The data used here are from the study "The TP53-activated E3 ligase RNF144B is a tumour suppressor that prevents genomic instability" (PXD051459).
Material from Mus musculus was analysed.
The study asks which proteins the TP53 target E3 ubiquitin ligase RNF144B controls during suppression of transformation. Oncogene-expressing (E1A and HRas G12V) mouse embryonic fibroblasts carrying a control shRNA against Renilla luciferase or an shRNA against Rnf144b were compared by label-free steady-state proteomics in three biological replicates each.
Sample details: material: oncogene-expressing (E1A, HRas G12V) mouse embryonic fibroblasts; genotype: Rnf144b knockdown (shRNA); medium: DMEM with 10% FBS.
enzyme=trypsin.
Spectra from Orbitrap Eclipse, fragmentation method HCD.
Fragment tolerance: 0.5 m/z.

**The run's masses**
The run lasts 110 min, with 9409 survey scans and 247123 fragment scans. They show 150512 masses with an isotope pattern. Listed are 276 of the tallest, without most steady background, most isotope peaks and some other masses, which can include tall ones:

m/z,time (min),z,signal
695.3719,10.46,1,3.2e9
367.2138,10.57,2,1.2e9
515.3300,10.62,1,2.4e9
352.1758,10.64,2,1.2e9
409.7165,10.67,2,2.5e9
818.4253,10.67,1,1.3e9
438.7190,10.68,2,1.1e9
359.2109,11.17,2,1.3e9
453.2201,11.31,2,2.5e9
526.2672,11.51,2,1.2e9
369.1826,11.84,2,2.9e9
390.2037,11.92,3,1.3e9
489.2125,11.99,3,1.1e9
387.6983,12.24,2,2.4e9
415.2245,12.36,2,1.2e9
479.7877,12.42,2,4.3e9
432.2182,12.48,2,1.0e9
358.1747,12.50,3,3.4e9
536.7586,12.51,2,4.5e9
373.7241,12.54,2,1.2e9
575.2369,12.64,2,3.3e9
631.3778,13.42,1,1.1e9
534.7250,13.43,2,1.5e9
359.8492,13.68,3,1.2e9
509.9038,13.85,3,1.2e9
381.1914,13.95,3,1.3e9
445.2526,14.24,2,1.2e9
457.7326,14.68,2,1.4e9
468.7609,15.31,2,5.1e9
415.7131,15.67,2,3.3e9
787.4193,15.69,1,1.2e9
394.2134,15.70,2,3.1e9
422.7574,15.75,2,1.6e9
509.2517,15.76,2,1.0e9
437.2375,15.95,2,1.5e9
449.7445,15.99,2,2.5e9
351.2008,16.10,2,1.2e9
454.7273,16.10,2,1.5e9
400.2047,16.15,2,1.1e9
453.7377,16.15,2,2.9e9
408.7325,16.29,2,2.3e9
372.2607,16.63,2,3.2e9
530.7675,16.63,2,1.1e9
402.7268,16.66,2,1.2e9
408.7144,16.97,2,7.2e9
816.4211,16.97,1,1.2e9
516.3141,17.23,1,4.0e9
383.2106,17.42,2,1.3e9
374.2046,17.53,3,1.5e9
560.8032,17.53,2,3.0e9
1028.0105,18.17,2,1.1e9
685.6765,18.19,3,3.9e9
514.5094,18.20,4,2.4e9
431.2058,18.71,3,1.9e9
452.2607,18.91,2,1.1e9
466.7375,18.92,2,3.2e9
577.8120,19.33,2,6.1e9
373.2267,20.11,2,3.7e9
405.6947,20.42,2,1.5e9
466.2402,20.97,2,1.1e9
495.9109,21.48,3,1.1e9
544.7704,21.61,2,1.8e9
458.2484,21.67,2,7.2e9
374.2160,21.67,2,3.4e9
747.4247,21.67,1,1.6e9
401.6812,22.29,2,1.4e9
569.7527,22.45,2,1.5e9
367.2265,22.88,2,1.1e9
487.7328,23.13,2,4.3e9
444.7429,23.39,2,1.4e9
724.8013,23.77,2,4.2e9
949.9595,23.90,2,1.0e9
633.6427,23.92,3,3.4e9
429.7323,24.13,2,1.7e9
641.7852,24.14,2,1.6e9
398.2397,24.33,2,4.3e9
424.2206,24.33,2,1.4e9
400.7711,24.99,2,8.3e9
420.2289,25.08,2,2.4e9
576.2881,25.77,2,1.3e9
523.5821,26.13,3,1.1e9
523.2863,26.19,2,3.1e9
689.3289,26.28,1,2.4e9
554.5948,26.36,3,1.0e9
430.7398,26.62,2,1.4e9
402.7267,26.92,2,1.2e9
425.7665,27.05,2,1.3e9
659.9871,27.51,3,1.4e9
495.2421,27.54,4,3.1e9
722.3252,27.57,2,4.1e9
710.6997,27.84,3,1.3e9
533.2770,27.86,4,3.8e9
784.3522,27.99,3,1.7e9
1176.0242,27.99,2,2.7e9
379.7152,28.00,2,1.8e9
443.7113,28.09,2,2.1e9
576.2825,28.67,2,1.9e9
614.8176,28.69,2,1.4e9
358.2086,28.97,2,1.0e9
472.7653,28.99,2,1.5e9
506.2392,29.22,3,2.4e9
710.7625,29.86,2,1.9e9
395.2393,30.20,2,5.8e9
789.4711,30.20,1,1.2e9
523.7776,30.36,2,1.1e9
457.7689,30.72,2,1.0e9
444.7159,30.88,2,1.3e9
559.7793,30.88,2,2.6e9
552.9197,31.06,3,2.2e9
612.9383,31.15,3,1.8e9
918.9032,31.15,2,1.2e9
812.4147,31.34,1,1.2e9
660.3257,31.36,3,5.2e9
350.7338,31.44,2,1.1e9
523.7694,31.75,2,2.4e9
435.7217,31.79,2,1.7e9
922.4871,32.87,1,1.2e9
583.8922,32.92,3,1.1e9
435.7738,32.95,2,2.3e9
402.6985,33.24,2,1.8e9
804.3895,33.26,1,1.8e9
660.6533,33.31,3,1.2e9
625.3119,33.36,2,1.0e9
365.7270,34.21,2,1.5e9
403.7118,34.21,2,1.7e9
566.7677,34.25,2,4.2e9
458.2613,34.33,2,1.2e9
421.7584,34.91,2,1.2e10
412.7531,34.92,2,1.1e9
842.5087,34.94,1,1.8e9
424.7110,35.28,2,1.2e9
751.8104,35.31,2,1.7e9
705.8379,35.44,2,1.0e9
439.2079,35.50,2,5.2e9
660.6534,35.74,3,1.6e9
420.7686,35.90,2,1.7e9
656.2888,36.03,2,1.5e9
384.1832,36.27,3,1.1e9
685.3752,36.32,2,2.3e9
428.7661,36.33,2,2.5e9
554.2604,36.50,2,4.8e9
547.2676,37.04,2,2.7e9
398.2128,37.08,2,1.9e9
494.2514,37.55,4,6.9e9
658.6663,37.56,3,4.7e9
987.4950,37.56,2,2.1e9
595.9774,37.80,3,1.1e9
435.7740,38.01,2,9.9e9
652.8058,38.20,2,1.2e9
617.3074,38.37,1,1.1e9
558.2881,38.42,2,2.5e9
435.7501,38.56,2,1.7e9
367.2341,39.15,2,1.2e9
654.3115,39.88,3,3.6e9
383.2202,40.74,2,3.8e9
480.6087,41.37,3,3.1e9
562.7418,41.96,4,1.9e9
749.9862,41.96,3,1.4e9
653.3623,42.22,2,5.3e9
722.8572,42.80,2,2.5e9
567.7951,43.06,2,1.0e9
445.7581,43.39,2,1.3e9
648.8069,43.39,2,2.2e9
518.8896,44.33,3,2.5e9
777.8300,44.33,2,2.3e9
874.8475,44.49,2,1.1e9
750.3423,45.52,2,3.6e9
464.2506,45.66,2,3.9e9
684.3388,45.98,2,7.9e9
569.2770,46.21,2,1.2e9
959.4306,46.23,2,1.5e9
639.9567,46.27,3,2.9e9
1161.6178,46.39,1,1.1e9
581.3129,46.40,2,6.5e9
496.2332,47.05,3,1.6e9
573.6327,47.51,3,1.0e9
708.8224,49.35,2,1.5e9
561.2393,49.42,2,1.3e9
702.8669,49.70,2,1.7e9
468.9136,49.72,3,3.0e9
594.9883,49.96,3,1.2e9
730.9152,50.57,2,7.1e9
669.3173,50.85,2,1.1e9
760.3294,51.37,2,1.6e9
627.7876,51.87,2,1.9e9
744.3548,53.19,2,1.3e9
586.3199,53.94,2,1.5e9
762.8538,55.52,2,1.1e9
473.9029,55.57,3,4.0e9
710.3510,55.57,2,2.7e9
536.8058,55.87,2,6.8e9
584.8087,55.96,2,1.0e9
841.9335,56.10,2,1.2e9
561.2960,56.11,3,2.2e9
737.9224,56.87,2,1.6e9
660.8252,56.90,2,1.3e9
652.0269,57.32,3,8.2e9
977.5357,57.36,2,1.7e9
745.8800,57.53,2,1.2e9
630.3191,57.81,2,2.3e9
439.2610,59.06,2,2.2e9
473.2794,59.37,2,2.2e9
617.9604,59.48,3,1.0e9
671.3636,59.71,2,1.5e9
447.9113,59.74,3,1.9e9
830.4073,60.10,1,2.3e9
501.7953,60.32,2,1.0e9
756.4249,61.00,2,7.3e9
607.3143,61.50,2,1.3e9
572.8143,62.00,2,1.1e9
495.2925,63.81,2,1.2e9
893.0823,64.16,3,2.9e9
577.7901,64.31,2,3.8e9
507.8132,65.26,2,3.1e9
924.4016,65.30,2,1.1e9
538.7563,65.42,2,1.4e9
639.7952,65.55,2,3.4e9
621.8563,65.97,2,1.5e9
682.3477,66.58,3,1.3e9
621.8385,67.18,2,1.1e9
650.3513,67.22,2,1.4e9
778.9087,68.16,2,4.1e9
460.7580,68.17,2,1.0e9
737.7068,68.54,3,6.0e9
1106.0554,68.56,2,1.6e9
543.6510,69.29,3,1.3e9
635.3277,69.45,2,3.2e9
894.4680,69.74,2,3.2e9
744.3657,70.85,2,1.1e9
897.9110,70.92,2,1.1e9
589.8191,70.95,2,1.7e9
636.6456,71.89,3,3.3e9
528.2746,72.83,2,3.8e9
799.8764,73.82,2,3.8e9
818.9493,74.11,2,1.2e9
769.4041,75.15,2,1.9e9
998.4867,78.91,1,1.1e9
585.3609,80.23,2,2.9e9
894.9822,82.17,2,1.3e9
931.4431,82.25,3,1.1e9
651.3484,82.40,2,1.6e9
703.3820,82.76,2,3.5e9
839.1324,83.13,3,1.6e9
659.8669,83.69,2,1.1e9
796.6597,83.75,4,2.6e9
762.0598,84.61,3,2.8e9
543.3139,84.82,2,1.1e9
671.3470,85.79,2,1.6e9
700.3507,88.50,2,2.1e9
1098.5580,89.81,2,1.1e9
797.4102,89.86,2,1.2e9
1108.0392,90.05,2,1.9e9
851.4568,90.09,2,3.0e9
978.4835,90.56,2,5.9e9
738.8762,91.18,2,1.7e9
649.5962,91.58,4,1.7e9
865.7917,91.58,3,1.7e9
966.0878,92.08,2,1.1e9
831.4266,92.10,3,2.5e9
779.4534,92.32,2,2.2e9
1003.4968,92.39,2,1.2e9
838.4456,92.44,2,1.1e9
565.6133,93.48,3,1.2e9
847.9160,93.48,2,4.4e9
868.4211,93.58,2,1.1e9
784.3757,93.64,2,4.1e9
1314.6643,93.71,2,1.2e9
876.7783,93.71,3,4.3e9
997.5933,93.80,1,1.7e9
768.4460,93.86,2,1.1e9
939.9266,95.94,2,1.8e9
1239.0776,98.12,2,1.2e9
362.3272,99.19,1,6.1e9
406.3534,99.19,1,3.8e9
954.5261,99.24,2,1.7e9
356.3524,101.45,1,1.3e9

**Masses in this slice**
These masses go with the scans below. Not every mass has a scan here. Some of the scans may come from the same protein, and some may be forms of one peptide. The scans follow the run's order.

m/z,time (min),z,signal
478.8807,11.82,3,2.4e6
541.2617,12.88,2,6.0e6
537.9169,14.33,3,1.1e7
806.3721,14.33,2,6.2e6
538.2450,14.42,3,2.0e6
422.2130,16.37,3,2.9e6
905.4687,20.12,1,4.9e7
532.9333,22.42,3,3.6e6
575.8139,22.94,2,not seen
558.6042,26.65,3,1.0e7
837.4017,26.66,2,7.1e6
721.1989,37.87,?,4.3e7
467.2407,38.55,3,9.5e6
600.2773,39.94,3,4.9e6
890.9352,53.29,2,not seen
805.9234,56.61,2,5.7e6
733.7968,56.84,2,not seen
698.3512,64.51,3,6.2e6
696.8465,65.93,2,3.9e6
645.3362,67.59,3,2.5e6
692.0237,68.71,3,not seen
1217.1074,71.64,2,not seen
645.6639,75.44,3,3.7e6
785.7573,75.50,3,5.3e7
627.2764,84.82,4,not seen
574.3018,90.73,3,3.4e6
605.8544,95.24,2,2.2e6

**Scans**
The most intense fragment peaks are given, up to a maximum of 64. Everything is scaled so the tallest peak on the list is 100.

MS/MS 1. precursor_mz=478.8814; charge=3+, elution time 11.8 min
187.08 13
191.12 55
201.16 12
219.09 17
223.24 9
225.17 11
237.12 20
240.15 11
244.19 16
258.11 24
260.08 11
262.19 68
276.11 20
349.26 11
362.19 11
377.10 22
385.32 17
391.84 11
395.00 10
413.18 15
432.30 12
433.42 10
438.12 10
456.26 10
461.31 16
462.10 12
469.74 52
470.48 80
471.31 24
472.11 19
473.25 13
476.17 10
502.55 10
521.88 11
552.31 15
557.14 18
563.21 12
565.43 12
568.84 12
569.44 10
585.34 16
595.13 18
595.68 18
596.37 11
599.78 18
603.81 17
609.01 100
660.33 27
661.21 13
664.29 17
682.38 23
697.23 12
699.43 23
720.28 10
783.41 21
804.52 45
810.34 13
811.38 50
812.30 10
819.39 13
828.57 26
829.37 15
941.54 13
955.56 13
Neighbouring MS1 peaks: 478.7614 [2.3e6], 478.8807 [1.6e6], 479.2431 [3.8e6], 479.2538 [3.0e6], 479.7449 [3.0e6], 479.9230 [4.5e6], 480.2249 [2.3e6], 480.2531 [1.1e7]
Sequences that fit:
- SMSSTHGSPSVN[+0.9840]SR (very high, 99%)
Assignments: 262.19 (y2 +SR), 377.10 (y3 +N[+0.9840]), 563.21 (y5 +SV), 660.33 (y6 +P), 804.52 (y8 +GS), 941.54 (y9 +H), 521.88 (y10 2+ +T), 565.43 (y11 2+ +S), 609.01 (y12 2+ +S), 219.09 (b2 +SM), 244.19 (y2-H2O), 191.12 (a2), 476.17 (y4 or b5-H2O), 661.21 (y6 isotope)

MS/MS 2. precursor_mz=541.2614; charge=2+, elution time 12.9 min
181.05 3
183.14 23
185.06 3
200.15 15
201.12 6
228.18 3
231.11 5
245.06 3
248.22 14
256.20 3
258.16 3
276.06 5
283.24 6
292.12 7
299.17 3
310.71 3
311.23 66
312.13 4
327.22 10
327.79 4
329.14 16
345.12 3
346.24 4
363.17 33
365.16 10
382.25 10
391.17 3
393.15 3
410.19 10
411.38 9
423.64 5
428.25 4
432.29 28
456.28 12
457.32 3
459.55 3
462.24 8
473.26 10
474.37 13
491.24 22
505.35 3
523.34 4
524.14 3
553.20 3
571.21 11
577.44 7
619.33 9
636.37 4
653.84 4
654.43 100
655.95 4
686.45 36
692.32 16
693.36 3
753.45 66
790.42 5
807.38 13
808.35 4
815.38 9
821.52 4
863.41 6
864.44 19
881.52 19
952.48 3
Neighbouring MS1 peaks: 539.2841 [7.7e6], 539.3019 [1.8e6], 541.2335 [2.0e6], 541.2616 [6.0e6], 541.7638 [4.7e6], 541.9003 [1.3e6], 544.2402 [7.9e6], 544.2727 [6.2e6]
Sequences that fit:
- EAQVYQSEK (very high, 99%)
Assignments: 276.06 (y2 +EK), 363.17 (y3 +S), 491.24 (y4 +Q), 654.43 (y5 +Y), 327.79 (y5 2+), 753.45 (y6 +V), 881.52 (y7 +Q), 952.48 (y8 +A), 201.12 (b2 +EA), 329.14 (b3 +Q), 428.25 (b4 +V), 258.16 (y2-H2O), 345.12 (y3-H2O), 346.24 (y3-NH3), 473.26 (y4-H2O), 636.37 (y5-H2O), 863.41 (y7-H2O), 864.44 (y7-NH3), 432.29 (y7-H2O 2+), 183.14 (b2-H2O), 311.23 (b3-H2O), 410.19 (b4-H2O)

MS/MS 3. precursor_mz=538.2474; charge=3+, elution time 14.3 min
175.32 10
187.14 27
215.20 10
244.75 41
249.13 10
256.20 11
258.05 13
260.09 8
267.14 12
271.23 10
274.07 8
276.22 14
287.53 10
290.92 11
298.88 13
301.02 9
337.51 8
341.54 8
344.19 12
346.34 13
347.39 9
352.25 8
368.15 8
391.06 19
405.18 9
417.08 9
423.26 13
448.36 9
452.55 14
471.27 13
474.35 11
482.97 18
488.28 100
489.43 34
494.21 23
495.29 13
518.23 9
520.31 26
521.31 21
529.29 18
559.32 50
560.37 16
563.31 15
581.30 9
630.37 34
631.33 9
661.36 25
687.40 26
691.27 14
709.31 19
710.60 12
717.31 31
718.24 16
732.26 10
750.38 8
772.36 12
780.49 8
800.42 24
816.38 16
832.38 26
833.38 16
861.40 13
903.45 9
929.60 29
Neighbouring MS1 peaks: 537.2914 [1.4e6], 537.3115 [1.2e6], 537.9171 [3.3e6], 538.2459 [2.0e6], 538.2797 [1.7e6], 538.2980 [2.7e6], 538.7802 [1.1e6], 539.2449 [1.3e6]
Sequences that fit:
- EHGVASQADSAAPSER selected as M+1 (high, 85%)
Assignments: 488.28 (y4), 244.75 (y4 2+), 559.32 (y5 +A), 630.37 (y6 +A), 717.31 (y7 +S), 832.38 (y8 +D), 903.45 (y9 +A), 267.14 (b2 +EH), 423.26 (b4 +GV), 494.21 (b5 +A), 581.30 (b6 +S), 709.31 (b7 +Q), 448.36 (b9 2+ +AD), 249.13 (b2-H2O), 405.18 (b4-H2O), 691.27 (b7-H2O), 391.06 (y3 or b8 2+), 489.43 (y4 isotope), 560.37 (y5 isotope), 631.33 (y6 isotope), 718.24 (y7 isotope), 833.38 (y8 isotope)

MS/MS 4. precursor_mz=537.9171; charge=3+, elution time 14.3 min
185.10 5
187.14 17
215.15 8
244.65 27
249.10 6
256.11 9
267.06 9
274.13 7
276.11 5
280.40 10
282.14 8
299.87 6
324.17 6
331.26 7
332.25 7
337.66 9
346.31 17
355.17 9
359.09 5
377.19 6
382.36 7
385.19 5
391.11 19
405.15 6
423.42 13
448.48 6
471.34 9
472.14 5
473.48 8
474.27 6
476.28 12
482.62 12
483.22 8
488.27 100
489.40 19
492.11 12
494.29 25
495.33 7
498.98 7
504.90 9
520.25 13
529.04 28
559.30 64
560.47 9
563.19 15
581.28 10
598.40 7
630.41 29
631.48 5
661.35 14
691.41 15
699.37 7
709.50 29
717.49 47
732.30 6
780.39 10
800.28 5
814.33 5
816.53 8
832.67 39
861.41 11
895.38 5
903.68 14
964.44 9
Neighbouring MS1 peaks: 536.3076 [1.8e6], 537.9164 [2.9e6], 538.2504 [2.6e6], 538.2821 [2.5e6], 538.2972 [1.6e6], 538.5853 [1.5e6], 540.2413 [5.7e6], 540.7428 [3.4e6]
Sequences that fit:
- EHGVASQADSAAPSER (very high, 99%)
Assignments: 488.27 (y4), 559.30 (y5 +A), 280.40 (y5 2+), 630.41 (y6 +A), 717.49 (y7 +S), 832.67 (y8 +D), 903.68 (y9 +A), 267.06 (b2 +EH), 324.17 (b3 +G), 423.42 (b4 +V), 494.29 (b5 +A), 581.28 (b6 +S), 709.50 (b7 +Q), 355.17 (b7 2+), 780.39 (b8 +A), 895.38 (b9 +D), 448.48 (b9 2+), 492.11 (b10 2+ +S), 471.34 (y4-NH3), 699.37 (y7-H2O), 249.10 (b2-H2O), 476.28 (b5-H2O), 691.41 (b7-H2O), 391.11 (y3 or b8 2+), 563.19 (b12 2+ or b6-H2O), 489.40 (y4 isotope), 495.33 (b5 isotope), 560.47 (y5 isotope), 631.48 (y6 isotope)

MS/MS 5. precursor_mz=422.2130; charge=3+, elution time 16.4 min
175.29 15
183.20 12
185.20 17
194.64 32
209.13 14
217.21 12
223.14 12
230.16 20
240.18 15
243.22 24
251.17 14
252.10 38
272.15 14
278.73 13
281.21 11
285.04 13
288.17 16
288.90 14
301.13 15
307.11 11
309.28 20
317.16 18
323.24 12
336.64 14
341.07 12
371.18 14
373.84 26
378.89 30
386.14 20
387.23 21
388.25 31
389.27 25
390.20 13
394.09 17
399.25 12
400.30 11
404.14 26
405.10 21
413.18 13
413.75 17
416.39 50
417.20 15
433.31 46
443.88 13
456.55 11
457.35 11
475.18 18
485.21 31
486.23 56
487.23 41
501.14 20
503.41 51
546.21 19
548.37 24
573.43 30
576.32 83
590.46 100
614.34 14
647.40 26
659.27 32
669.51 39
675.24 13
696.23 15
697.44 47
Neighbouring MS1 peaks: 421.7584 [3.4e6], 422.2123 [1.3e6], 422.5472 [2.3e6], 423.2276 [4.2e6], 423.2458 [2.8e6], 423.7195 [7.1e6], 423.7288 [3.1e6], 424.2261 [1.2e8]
Sequences that fit:
- RC[+57.0215]VC[+57.0215]VSNTIR (very high, 99%)
Assignments: 175.29 (y1 +R), 503.41 (y4 +NTI), 590.46 (y5 +S), 317.16 (b2 +RC[+57.0215]), 576.32 (b4 +VC[+57.0215]), 288.90 (b4 2+), 399.25 (b3-NH3), 388.25 (a3), 548.37 (a4)

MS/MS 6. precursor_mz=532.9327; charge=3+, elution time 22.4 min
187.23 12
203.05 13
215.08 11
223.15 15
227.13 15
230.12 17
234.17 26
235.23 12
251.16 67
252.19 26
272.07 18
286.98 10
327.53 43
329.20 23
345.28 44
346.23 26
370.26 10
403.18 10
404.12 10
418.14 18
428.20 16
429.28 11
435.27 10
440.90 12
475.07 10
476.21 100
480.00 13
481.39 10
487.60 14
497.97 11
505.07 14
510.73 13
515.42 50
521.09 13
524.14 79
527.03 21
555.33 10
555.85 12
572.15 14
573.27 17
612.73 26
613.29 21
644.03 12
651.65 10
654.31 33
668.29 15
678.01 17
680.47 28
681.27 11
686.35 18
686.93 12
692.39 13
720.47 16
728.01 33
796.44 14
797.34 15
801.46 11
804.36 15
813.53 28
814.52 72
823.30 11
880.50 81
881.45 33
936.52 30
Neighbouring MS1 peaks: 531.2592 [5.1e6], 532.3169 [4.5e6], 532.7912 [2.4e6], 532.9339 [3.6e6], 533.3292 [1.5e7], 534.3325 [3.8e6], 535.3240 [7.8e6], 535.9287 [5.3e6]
Sequences that fit:
- AATEDTKPEPEVPGR (very high, 99%)
Assignments: 329.20 (y3 +PGR), 428.20 (y4 +V), 654.31 (y6 +PE), 880.50 (y8 +PE), 440.90 (y8 2+), 505.07 (y9 2+ +K), 555.33 (y10 2+ +T), 728.01 (y13 2+ +TED), 814.52 (b8), 521.09 (b10 2+ +EP), 881.45 (y8 isotope)

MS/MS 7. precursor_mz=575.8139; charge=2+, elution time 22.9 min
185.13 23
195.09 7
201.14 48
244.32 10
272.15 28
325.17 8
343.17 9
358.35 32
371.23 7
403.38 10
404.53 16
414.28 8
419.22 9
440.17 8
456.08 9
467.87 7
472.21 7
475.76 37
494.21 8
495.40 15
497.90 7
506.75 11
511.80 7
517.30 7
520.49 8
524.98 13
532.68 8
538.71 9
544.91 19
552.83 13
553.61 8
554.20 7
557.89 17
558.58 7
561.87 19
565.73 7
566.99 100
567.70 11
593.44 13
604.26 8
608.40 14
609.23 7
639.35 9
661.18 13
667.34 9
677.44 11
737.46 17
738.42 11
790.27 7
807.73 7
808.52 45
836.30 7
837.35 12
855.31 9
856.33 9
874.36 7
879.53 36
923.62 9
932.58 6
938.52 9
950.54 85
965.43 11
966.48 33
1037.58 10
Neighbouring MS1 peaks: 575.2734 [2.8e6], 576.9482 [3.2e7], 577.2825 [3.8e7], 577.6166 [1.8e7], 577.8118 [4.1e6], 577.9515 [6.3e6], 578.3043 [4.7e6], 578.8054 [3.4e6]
Sequences that fit:
- SLAAAELHPGGK (very high, 99%)
Assignments: 358.35 (y4), 495.40 (y5 +H), 608.40 (y6 +L), 737.46 (y7 +E), 808.52 (y8 +A), 879.53 (y9 +A), 950.54 (y10 +A), 475.76 (y10 2+), 201.14 (b2 +SL), 272.15 (b3 +A), 343.17 (b4 +A), 414.28 (b5 +A), 932.58 (y10-H2O), 325.17 (b4-H2O), 244.32 (a3), 566.99 (precursor-H2O 2+), 738.42 (y7 isotope)

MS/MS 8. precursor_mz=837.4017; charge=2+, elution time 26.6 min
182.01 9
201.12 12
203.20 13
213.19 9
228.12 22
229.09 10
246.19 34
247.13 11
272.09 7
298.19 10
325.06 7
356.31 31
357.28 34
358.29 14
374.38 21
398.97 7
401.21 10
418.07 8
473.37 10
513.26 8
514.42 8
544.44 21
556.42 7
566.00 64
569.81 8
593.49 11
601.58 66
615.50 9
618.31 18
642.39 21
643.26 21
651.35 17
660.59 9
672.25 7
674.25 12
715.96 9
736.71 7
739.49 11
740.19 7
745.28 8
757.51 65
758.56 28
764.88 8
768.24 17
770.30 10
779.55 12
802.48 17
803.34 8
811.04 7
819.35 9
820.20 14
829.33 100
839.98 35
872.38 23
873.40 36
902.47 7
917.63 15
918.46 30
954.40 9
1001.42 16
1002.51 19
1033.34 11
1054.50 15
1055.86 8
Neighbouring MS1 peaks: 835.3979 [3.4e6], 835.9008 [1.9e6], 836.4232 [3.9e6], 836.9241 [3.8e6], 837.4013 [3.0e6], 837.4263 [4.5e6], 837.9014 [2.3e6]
Sequences that fit:
- RDIQEN[+0.9840]DEEAVQVK (high, 95%)
Assignments: 246.19 (y2 +VK), 374.38 (y3 +Q), 473.37 (y4 +V), 544.44 (y5 +A), 802.48 (y7 +EE), 917.63 (y8 +D), 272.09 (b2 +RD), 513.26 (b4 +IQ), 642.39 (b5 +E), 757.51 (b6 +N[+0.9840]), 872.38 (b7 +D), 1001.42 (b8 +E), 566.00 (b9 2+ +E), 601.58 (b10 2+ +A), 356.31 (y3-H2O), 739.49 (b6-H2O), 740.19 (b6-NH3), 357.28 (a3), 829.33 (precursor-NH3 2+), 758.56 (b6 isotope), 803.34 (y7 isotope)

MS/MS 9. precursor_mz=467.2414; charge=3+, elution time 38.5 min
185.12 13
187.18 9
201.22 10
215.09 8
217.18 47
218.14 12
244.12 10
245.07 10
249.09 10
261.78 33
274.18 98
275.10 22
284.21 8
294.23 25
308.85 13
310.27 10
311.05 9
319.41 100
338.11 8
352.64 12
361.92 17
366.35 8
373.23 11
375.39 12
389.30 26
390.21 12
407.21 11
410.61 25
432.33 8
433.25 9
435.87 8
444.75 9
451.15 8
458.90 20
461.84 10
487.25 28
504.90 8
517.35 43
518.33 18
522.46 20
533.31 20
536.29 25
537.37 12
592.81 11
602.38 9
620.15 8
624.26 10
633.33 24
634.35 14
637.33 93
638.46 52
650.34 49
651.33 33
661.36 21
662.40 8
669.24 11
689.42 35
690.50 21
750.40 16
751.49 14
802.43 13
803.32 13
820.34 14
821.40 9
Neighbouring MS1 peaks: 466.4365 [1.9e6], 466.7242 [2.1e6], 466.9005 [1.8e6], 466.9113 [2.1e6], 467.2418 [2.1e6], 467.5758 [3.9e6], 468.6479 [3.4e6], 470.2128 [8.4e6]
Sequences that fit:
- RHLDDINFDVR (very high, 99%)
Assignments: 274.18 (y2 +VR), 536.29 (y4 +FD), 650.34 (y5 +N), 294.23 (b2 +RH), 407.21 (b3 +L), 261.78 (b4 2+ +D), 637.33 (b5 +D), 319.41 (b5 2+), 750.40 (b6 +I), 338.11 (b8 3+ +NF), 389.30 (y3 or b3-H2O)

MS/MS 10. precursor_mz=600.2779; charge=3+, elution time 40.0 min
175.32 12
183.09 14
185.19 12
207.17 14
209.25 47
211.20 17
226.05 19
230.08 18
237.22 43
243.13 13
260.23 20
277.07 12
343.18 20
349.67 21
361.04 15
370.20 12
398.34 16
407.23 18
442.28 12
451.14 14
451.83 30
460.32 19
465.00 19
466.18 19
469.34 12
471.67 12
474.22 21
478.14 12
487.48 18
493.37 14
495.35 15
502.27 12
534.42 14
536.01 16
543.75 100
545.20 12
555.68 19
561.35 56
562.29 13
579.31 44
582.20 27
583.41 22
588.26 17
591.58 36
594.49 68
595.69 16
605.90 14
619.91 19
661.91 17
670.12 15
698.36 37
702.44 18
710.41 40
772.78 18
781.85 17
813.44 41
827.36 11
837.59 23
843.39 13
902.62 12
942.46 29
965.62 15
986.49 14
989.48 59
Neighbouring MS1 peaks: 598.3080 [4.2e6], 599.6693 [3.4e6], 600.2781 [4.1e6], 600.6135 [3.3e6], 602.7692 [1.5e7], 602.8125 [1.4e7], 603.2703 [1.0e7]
Sequences that fit:
- HVDNIMFEN[+0.9840]HTVADR (very high, 99%)
Assignments: 460.32 (y4), 561.35 (y5 +T), 698.36 (y6 +H), 813.44 (y7 +N[+0.9840]), 407.23 (y7 2+), 942.46 (y8 +E), 471.67 (y8 2+), 545.20 (y9 2+ +F), 781.85 (y13 2+), 237.22 (b2 +HV), 579.31 (b5 +DNI), 710.41 (b6 +M), 986.49 (b8 +FE), 619.91 (b10 2+ +N[+0.9840]H), 343.18 (y3-H2O), 442.28 (y4-H2O), 209.25 (a2), 594.49 (precursor-H2O 3+)

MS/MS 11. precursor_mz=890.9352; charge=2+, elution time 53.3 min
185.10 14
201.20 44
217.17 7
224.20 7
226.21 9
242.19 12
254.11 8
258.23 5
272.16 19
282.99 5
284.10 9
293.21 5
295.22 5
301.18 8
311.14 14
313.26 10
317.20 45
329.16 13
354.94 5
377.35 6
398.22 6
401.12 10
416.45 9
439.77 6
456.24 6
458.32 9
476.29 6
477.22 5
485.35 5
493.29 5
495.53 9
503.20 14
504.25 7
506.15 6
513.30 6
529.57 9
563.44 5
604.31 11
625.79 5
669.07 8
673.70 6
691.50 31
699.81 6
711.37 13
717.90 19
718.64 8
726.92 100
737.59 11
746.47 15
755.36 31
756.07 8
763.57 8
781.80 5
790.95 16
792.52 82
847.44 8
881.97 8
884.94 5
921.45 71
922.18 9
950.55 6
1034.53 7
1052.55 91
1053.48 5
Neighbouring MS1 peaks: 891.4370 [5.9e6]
Sequences that fit:
- SLAGPSSEMETSTSVGLK (very high, 99%)
Assignments: 317.20 (y3 +GLK), 416.45 (y4 +V), 503.20 (y5 +S), 604.31 (y6 +T), 691.50 (y7 +S), 792.52 (y8 +T), 921.45 (y9 +E), 1052.55 (y10 +M), 726.92 (y14 2+), 755.36 (y15 2+ +G), 790.95 (y16 2+ +A), 847.44 (y17 2+ +L), 201.20 (b2 +SL), 272.16 (b3 +A), 329.16 (b4 +G), 513.30 (b6 +PS), 242.19 (y2-H2O), 1034.53 (y10-H2O), 746.47 (y15-H2O 2+), 254.11 (b3-H2O), 311.14 (b4-H2O), 711.37 (b8-H2O), 301.18 (a4), 881.97 (precursor-H2O 2+), 1053.48 (y10 isotope)

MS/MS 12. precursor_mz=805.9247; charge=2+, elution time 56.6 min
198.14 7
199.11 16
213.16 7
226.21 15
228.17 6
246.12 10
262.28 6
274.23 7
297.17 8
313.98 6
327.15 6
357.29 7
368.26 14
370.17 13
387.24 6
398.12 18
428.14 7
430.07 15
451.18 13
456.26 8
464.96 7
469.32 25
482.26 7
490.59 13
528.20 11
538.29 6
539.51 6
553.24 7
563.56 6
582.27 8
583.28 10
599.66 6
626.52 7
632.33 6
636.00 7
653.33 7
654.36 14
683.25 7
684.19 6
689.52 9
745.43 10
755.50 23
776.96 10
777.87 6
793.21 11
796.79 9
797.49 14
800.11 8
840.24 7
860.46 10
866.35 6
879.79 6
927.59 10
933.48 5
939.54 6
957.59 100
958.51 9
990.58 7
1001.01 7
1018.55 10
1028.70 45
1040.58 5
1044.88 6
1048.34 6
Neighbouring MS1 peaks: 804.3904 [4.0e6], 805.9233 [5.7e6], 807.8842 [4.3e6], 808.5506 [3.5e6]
Sequences that fit:
- TPQAANAPDLSDAIVK (very high, 99%)
Assignments: 246.12 (y2 +VK), 430.07 (y4 +AI), 632.33 (y6 +SD), 745.43 (y7 +L), 860.46 (y8 +D), 957.59 (y9 +P), 1028.70 (y10 +A), 755.50 (y15 2+), 199.11 (b2 +TP), 327.15 (b3 +Q), 398.12 (b4 +A), 469.32 (b5 +A), 583.28 (b6 +N), 654.36 (b7 +A), 866.35 (b9 +PD), 228.17 (y2-H2O), 528.20 (y5-NH3), 939.54 (y9-H2O), 451.18 (b5-H2O), 370.17 (a4), 796.79 (precursor-H2O 2+), 958.51 (y9 isotope)

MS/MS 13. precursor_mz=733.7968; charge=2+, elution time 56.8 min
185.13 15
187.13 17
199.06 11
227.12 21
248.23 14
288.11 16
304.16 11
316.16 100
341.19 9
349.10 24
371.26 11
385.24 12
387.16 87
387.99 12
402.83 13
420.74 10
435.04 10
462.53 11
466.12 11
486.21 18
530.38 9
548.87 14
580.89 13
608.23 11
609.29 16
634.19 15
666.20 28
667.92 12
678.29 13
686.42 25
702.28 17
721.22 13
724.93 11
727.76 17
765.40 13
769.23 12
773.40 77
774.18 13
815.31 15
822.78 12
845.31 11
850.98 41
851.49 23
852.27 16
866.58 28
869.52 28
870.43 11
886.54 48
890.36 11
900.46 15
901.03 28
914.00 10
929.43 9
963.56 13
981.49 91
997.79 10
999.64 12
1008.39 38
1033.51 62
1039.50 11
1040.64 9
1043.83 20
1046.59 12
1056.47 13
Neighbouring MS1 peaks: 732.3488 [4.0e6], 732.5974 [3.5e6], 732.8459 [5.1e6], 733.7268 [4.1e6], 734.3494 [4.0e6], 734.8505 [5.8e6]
Sequences that fit:
- GESC[+57.0215]FLSC[+57.0215]GYMR (high, 90%)
Assignments: 686.42 (y5), 773.40 (y6 +S), 387.16 (y6 2+), 886.54 (y7 +L), 1033.51 (y8 +F), 187.13 (b2 +GE), 724.93 (precursor-H2O 2+)

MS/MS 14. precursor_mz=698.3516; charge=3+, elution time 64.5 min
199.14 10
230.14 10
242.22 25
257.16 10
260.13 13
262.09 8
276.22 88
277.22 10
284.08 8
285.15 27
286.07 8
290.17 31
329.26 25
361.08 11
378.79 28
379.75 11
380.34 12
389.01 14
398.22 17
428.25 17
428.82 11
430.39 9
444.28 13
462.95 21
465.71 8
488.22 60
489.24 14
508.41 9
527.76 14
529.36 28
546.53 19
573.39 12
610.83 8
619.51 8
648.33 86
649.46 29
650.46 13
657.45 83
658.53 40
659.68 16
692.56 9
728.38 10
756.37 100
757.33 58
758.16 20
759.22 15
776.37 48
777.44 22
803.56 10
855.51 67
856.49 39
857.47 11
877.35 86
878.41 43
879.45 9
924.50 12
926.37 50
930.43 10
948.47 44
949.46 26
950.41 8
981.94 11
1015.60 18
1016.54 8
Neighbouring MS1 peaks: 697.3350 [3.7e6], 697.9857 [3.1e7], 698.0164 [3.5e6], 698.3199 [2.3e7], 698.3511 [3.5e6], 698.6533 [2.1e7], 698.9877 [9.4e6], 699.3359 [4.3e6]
Sequences that fit:
- IYSVNAQWEHGDLRFTR selected as M+1 (high, 95%)
Assignments: 276.22 (y2 +TR), 290.17 (y4 2+ +RF), 648.33 (b6), 776.37 (b7 +Q), 546.53 (b9 2+ +WE), 649.46 (b6 isotope), 777.44 (b7 isotope)

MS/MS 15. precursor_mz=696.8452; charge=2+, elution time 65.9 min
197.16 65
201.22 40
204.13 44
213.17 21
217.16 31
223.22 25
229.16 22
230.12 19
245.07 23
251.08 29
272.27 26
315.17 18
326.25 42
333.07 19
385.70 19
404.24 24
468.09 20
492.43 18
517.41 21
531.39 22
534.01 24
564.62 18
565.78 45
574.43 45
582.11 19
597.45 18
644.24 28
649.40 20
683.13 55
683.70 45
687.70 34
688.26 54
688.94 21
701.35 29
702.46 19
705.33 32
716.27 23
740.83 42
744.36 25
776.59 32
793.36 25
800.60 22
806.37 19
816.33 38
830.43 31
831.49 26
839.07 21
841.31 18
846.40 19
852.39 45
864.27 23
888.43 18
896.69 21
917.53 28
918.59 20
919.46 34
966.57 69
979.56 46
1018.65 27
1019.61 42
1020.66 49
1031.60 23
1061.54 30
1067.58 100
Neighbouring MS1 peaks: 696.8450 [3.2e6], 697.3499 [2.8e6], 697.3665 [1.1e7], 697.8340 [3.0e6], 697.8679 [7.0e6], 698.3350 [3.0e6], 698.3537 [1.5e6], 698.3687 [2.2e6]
Sequences that fit:
- PVETNFMGLAEGK (very high, 99%)
Assignments: 204.13 (y2 +GK), 333.07 (y3 +E), 404.24 (y4 +A), 517.41 (y5 +L), 574.43 (y6 +G), 705.33 (y7 +M), 852.39 (y8 +F), 966.57 (y9 +N), 1067.58 (y10 +T), 197.16 (b2 +PV), 326.25 (b3 +E), 315.17 (y3-H2O), 687.70 (precursor-H2O 2+)

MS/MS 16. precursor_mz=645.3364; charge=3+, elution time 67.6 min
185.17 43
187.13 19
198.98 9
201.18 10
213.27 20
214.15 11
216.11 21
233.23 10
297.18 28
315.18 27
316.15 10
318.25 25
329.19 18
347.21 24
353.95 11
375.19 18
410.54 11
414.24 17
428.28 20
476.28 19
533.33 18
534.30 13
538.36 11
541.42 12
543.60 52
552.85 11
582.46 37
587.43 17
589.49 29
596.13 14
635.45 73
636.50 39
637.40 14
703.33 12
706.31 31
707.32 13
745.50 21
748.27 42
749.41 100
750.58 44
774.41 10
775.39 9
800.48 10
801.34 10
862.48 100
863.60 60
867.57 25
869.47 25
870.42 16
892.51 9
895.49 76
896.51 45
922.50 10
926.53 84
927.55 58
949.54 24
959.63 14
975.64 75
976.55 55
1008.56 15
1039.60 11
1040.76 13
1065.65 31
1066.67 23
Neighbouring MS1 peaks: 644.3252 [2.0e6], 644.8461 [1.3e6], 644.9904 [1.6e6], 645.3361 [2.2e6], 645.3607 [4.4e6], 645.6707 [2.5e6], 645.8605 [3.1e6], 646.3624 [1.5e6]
Sequences that fit:
- RYLNSGGFIGYAPYISR (very high, 99%)
Assignments: 375.19 (y3 +ISR), 538.36 (y4 +Y), 635.45 (y5 +P), 706.31 (y6 +A), 353.95 (y6 2+), 869.47 (y7 +Y), 926.53 (y8 +G), 1039.60 (y9 +I), 748.27 (b7), 895.49 (b8 +F), 1008.56 (b9 +I), 1065.65 (b10 +G), 533.33 (b10 2+), 636.50 (y5 isotope), 707.32 (y6 isotope), 870.42 (y7 isotope), 896.51 (b8 isotope), 927.55 (y8 isotope), 1066.67 (b10 isotope)

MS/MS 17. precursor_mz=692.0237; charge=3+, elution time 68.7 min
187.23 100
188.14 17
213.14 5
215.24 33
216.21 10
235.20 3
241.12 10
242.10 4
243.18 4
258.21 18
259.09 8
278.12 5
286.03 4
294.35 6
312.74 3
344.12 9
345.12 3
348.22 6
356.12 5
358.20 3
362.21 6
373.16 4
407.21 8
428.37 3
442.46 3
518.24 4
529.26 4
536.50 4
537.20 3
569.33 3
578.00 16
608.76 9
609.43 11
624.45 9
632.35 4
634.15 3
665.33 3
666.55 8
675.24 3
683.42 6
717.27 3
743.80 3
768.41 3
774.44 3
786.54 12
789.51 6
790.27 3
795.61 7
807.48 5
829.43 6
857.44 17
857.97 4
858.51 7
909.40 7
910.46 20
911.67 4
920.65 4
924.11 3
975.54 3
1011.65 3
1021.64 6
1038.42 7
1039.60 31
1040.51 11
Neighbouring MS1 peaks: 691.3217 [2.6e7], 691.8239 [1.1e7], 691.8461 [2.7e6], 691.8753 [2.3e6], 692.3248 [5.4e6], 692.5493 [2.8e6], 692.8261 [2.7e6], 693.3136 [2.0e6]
Sequences that fit:
- RAVDLC[+57.0215]AAPGSWSQVLSQK selected as M+1 (very high, 99%)
Assignments: 362.21 (y3 +SQK), 789.51 (y7), 975.54 (y8 +W), 608.76 (y11 2+ +PGS), 786.54 (b7), 857.44 (b8 +A), 1011.65 (b10 +PG), 258.21 (y2-NH3), 344.12 (y3-H2O), 768.41 (b7-H2O)

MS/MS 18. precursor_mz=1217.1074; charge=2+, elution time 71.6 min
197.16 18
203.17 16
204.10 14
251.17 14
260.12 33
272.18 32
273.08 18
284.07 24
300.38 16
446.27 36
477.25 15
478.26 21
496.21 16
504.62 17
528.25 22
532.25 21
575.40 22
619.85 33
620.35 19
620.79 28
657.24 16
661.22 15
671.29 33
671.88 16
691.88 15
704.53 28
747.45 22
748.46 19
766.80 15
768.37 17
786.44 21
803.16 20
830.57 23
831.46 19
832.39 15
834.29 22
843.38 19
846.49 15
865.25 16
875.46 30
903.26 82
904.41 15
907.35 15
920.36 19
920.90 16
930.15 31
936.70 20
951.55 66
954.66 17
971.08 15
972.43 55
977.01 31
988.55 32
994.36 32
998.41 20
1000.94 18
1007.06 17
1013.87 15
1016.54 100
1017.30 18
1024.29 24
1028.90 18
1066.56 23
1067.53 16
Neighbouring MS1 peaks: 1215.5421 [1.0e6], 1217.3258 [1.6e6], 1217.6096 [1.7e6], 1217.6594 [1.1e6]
Sequences that fit:
- TTVTEPHHIWPTLTDEEWIK (very high, 99%)
Assignments: 260.12 (y2 +IK), 446.27 (y3 +W), 575.40 (y4 +E), 704.53 (y5 +E), 920.36 (y7 +TD), 951.55 (y15 2+), 1066.56 (y17 2+ +TE), 203.17 (b2 +TT), 532.25 (b5 +VTE), 1016.54 (b9), 930.15 (b16 2+), 284.07 (b3-H2O), 998.41 (b9-H2O), 875.46 (a8), 988.55 (a9), 903.26 (b8 or y14 2+)

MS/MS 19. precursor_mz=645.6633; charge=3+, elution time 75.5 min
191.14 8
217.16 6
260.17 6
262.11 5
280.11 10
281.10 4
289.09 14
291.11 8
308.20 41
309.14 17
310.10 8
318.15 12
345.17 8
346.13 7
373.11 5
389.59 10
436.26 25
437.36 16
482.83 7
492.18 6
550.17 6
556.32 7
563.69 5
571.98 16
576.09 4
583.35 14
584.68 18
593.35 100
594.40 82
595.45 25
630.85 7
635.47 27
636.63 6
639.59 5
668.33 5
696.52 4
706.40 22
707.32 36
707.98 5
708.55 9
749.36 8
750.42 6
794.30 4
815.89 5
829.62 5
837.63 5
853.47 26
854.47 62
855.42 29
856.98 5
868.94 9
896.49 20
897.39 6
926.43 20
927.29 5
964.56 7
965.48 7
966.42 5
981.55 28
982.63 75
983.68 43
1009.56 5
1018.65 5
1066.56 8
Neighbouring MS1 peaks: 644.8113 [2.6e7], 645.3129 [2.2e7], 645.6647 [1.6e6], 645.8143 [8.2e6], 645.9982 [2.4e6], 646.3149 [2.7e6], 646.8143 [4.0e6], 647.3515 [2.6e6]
Sequences that fit:
- RYLN[+0.9840]SGGFIGYAPYISR (high, 85%)
Assignments: 262.11 (y2 +SR), 706.40 (y6), 926.43 (y8 +GY), 217.16 (b3 2+ +RYL), 749.36 (b7), 896.49 (b8 +F), 1009.56 (b9 +I), 1066.56 (b10 +G), 837.63 (b15 2+), 318.15 (b5 2+ or y5 2+), 635.47 (y5 or b5), 897.39 (b8 isotope), 927.29 (y8 isotope)

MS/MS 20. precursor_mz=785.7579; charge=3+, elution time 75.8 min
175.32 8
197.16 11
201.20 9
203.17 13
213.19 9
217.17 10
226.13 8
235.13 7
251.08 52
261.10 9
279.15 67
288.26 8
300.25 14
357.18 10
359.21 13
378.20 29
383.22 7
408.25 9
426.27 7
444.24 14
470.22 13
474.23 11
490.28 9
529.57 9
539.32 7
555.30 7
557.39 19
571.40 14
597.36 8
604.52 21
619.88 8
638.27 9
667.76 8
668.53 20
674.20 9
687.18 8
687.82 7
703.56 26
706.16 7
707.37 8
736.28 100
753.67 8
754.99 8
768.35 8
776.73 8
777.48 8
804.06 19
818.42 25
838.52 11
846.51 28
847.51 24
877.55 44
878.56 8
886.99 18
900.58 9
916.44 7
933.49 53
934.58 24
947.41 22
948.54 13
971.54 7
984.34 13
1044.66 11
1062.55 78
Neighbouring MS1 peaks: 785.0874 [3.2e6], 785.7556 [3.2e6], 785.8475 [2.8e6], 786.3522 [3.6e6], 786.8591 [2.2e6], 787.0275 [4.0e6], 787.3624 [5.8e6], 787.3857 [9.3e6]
Sequences that fit: unknown

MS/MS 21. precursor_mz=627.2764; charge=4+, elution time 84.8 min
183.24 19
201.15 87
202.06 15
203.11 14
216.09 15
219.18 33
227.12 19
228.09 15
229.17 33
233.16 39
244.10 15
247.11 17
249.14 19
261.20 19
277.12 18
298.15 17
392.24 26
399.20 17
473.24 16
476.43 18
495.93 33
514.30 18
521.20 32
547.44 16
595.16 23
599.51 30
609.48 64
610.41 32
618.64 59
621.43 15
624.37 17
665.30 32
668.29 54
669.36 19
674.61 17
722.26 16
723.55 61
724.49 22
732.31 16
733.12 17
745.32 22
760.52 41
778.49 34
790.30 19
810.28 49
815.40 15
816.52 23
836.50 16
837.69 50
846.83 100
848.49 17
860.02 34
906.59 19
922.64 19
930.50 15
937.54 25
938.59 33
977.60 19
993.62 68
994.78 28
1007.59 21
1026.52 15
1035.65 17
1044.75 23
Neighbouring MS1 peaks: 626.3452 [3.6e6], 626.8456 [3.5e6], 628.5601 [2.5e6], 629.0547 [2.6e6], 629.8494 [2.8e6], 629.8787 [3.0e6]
Sequences that fit:
- DLVQLTHC[+57.0215]HDPEMDFFENMK (high, 90%)
Assignments: 392.24 (y3 +NMK), 521.20 (y4 +E), 668.29 (y5 +F), 815.40 (y6 +F), 930.50 (y7 +D), 229.17 (b2 +DL), 723.55 (b12 2+), 846.83 (b14 2+ +MD), 993.62 (b16 2+ +FF), 201.15 (a2), 261.20 (y4 2+ or y2-NH3), 669.36 (y5 isotope)

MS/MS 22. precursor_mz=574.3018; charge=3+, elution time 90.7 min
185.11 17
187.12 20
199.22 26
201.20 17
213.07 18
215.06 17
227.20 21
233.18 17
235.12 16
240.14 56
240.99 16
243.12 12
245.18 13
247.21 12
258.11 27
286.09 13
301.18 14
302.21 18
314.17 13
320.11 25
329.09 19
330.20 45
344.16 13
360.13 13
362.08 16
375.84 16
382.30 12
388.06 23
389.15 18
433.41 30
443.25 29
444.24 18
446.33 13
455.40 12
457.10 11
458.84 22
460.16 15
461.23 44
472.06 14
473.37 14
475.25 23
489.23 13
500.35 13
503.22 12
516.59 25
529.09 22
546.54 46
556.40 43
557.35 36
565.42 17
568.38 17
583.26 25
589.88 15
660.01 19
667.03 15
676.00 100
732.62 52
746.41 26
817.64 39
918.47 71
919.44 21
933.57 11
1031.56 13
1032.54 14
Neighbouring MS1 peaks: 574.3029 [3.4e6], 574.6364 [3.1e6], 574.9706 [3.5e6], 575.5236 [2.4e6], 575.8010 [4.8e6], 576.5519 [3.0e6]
Sequences that fit:
- GSLLGDFLTAYHGLEK (very high, 99%)
Assignments: 446.33 (y4), 583.26 (y5 +H), 746.41 (y6 +Y), 918.47 (y8 +TA), 1031.56 (y9 +L), 516.59 (y9 2+), 589.88 (y10 2+ +F), 676.00 (y12 2+ +GD), 732.62 (y13 2+ +L), 258.11 (b3 +GSL), 240.14 (b3-H2O), 667.03 (b13 2+ or y12-H2O 2+), 568.38 (precursor-H2O 3+), 919.44 (y8 isotope)

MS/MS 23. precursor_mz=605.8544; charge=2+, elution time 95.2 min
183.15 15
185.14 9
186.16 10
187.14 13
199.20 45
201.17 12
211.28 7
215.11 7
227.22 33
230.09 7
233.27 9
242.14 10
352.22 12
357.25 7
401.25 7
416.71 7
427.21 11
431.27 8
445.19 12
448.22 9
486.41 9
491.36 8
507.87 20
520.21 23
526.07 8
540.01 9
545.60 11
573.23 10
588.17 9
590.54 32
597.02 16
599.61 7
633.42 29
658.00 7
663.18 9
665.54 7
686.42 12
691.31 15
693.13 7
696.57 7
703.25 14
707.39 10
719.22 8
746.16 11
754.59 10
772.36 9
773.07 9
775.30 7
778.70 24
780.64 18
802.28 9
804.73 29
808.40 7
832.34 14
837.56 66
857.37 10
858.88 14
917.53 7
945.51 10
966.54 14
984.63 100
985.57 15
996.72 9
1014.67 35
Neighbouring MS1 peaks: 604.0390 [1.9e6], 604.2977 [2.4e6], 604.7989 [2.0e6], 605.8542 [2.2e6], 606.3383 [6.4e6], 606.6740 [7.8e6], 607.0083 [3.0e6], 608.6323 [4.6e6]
Sequences that fit:
- LLFGFLTLMR (very high, 99%)
Assignments: 520.21 (y4), 633.42 (y5 +L), 780.64 (y6 +F), 837.56 (y7 +G), 984.63 (y8 +F), 227.22 (b2 +LL), 431.27 (b4 +FG), 691.31 (b6 +FL), 401.25 (y3-H2O), 966.54 (y8-H2O), 357.25 (b3-NH3), 199.20 (a2), 597.02 (precursor-H2O 2+), 985.57 (y8 isotope)

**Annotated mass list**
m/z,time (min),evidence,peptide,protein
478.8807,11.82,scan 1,SMSSTHGSPSVN[+0.9840]SR,Cep170
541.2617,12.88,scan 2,EAQVYQSEK,Cep170
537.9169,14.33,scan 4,EHGVASQADSAAPSER,Dnajc2
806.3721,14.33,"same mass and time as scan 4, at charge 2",EHGVASQADSAAPSER,Dnajc2
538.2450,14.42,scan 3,EHGVASQADSAAPSER selected as M+1,Dnajc2
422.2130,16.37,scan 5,RC[+57.0215]VC[+57.0215]VSNTIR,Arid1a
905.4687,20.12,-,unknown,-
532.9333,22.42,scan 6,AATEDTKPEPEVPGR,Arhgap31
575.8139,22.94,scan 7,SLAAAELHPGGK,Pum3
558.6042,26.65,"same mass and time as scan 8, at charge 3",RDIQEN[+0.9840]DEEAVQVK,Psmd11
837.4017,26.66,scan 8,RDIQEN[+0.9840]DEEAVQVK,Psmd11
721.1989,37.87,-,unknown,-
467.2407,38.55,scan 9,RHLDDINFDVR,Utp20
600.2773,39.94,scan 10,HVDNIMFEN[+0.9840]HTVADR,Nploc4
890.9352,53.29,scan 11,SLAGPSSEMETSTSVGLK,Nploc4
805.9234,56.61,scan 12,TPQAANAPDLSDAIVK,Bltp3b
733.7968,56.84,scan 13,GESC[+57.0215]FLSC[+57.0215]GYMR,Elp4
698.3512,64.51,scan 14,IYSVNAQWEHGDLRFTR selected as M+1,Bltp3b
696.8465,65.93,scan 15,PVETNFMGLAEGK,Arhgap31
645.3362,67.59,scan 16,RYLNSGGFIGYAPYISR,Plod2
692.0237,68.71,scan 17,RAVDLC[+57.0215]AAPGSWSQVLSQK selected as M+1,Ftsj1
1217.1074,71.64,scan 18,TTVTEPHHIWPTLTDEEWIK,Prpf8
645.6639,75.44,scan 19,RYLN[+0.9840]SGGFIGYAPYISR,Plod2
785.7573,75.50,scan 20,unknown,-
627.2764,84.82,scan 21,DLVQLTHC[+57.0215]HDPEMDFFENMK,Utp20
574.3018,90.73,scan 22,GSLLGDFLTAYHGLEK,Trim56
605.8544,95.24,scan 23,LLFGFLTLMR,Utp20

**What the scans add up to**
- Scans 1 and 2: 2 peptides of Centrosomal protein of 170 kDa (Cep170, Q6A065). These scans cover residues 676-684 and 1206-1219 of its 1588 residues.
- Scans 6 and 15: 2 peptides of Rho GTPase-activating protein 31 (Arhgap31, A6X8Z5). These scans cover residues 543-557 and 1019-1031 of its 1425 residues.
- Scans 9, 21 and 23: 3 peptides of Small subunit processome component 20 homolog (Utp20, Q5XG71). These scans cover residues 1438-1448, 1559-1578 and 2434-2443 of its 2788 residues.
- Scans 10 and 11: 2 peptides of Nuclear protein localization protein 4 homolog (Nploc4, P60670). These scans cover residues 81-98 and 222-236 of its 608 residues.
- Scans 12 and 14: 2 peptides of Bridge-like lipid transfer protein family member 3B (Bltp3b, A2RSJ4). These scans cover residues 152-168 and 293-308 of its 1457 residues.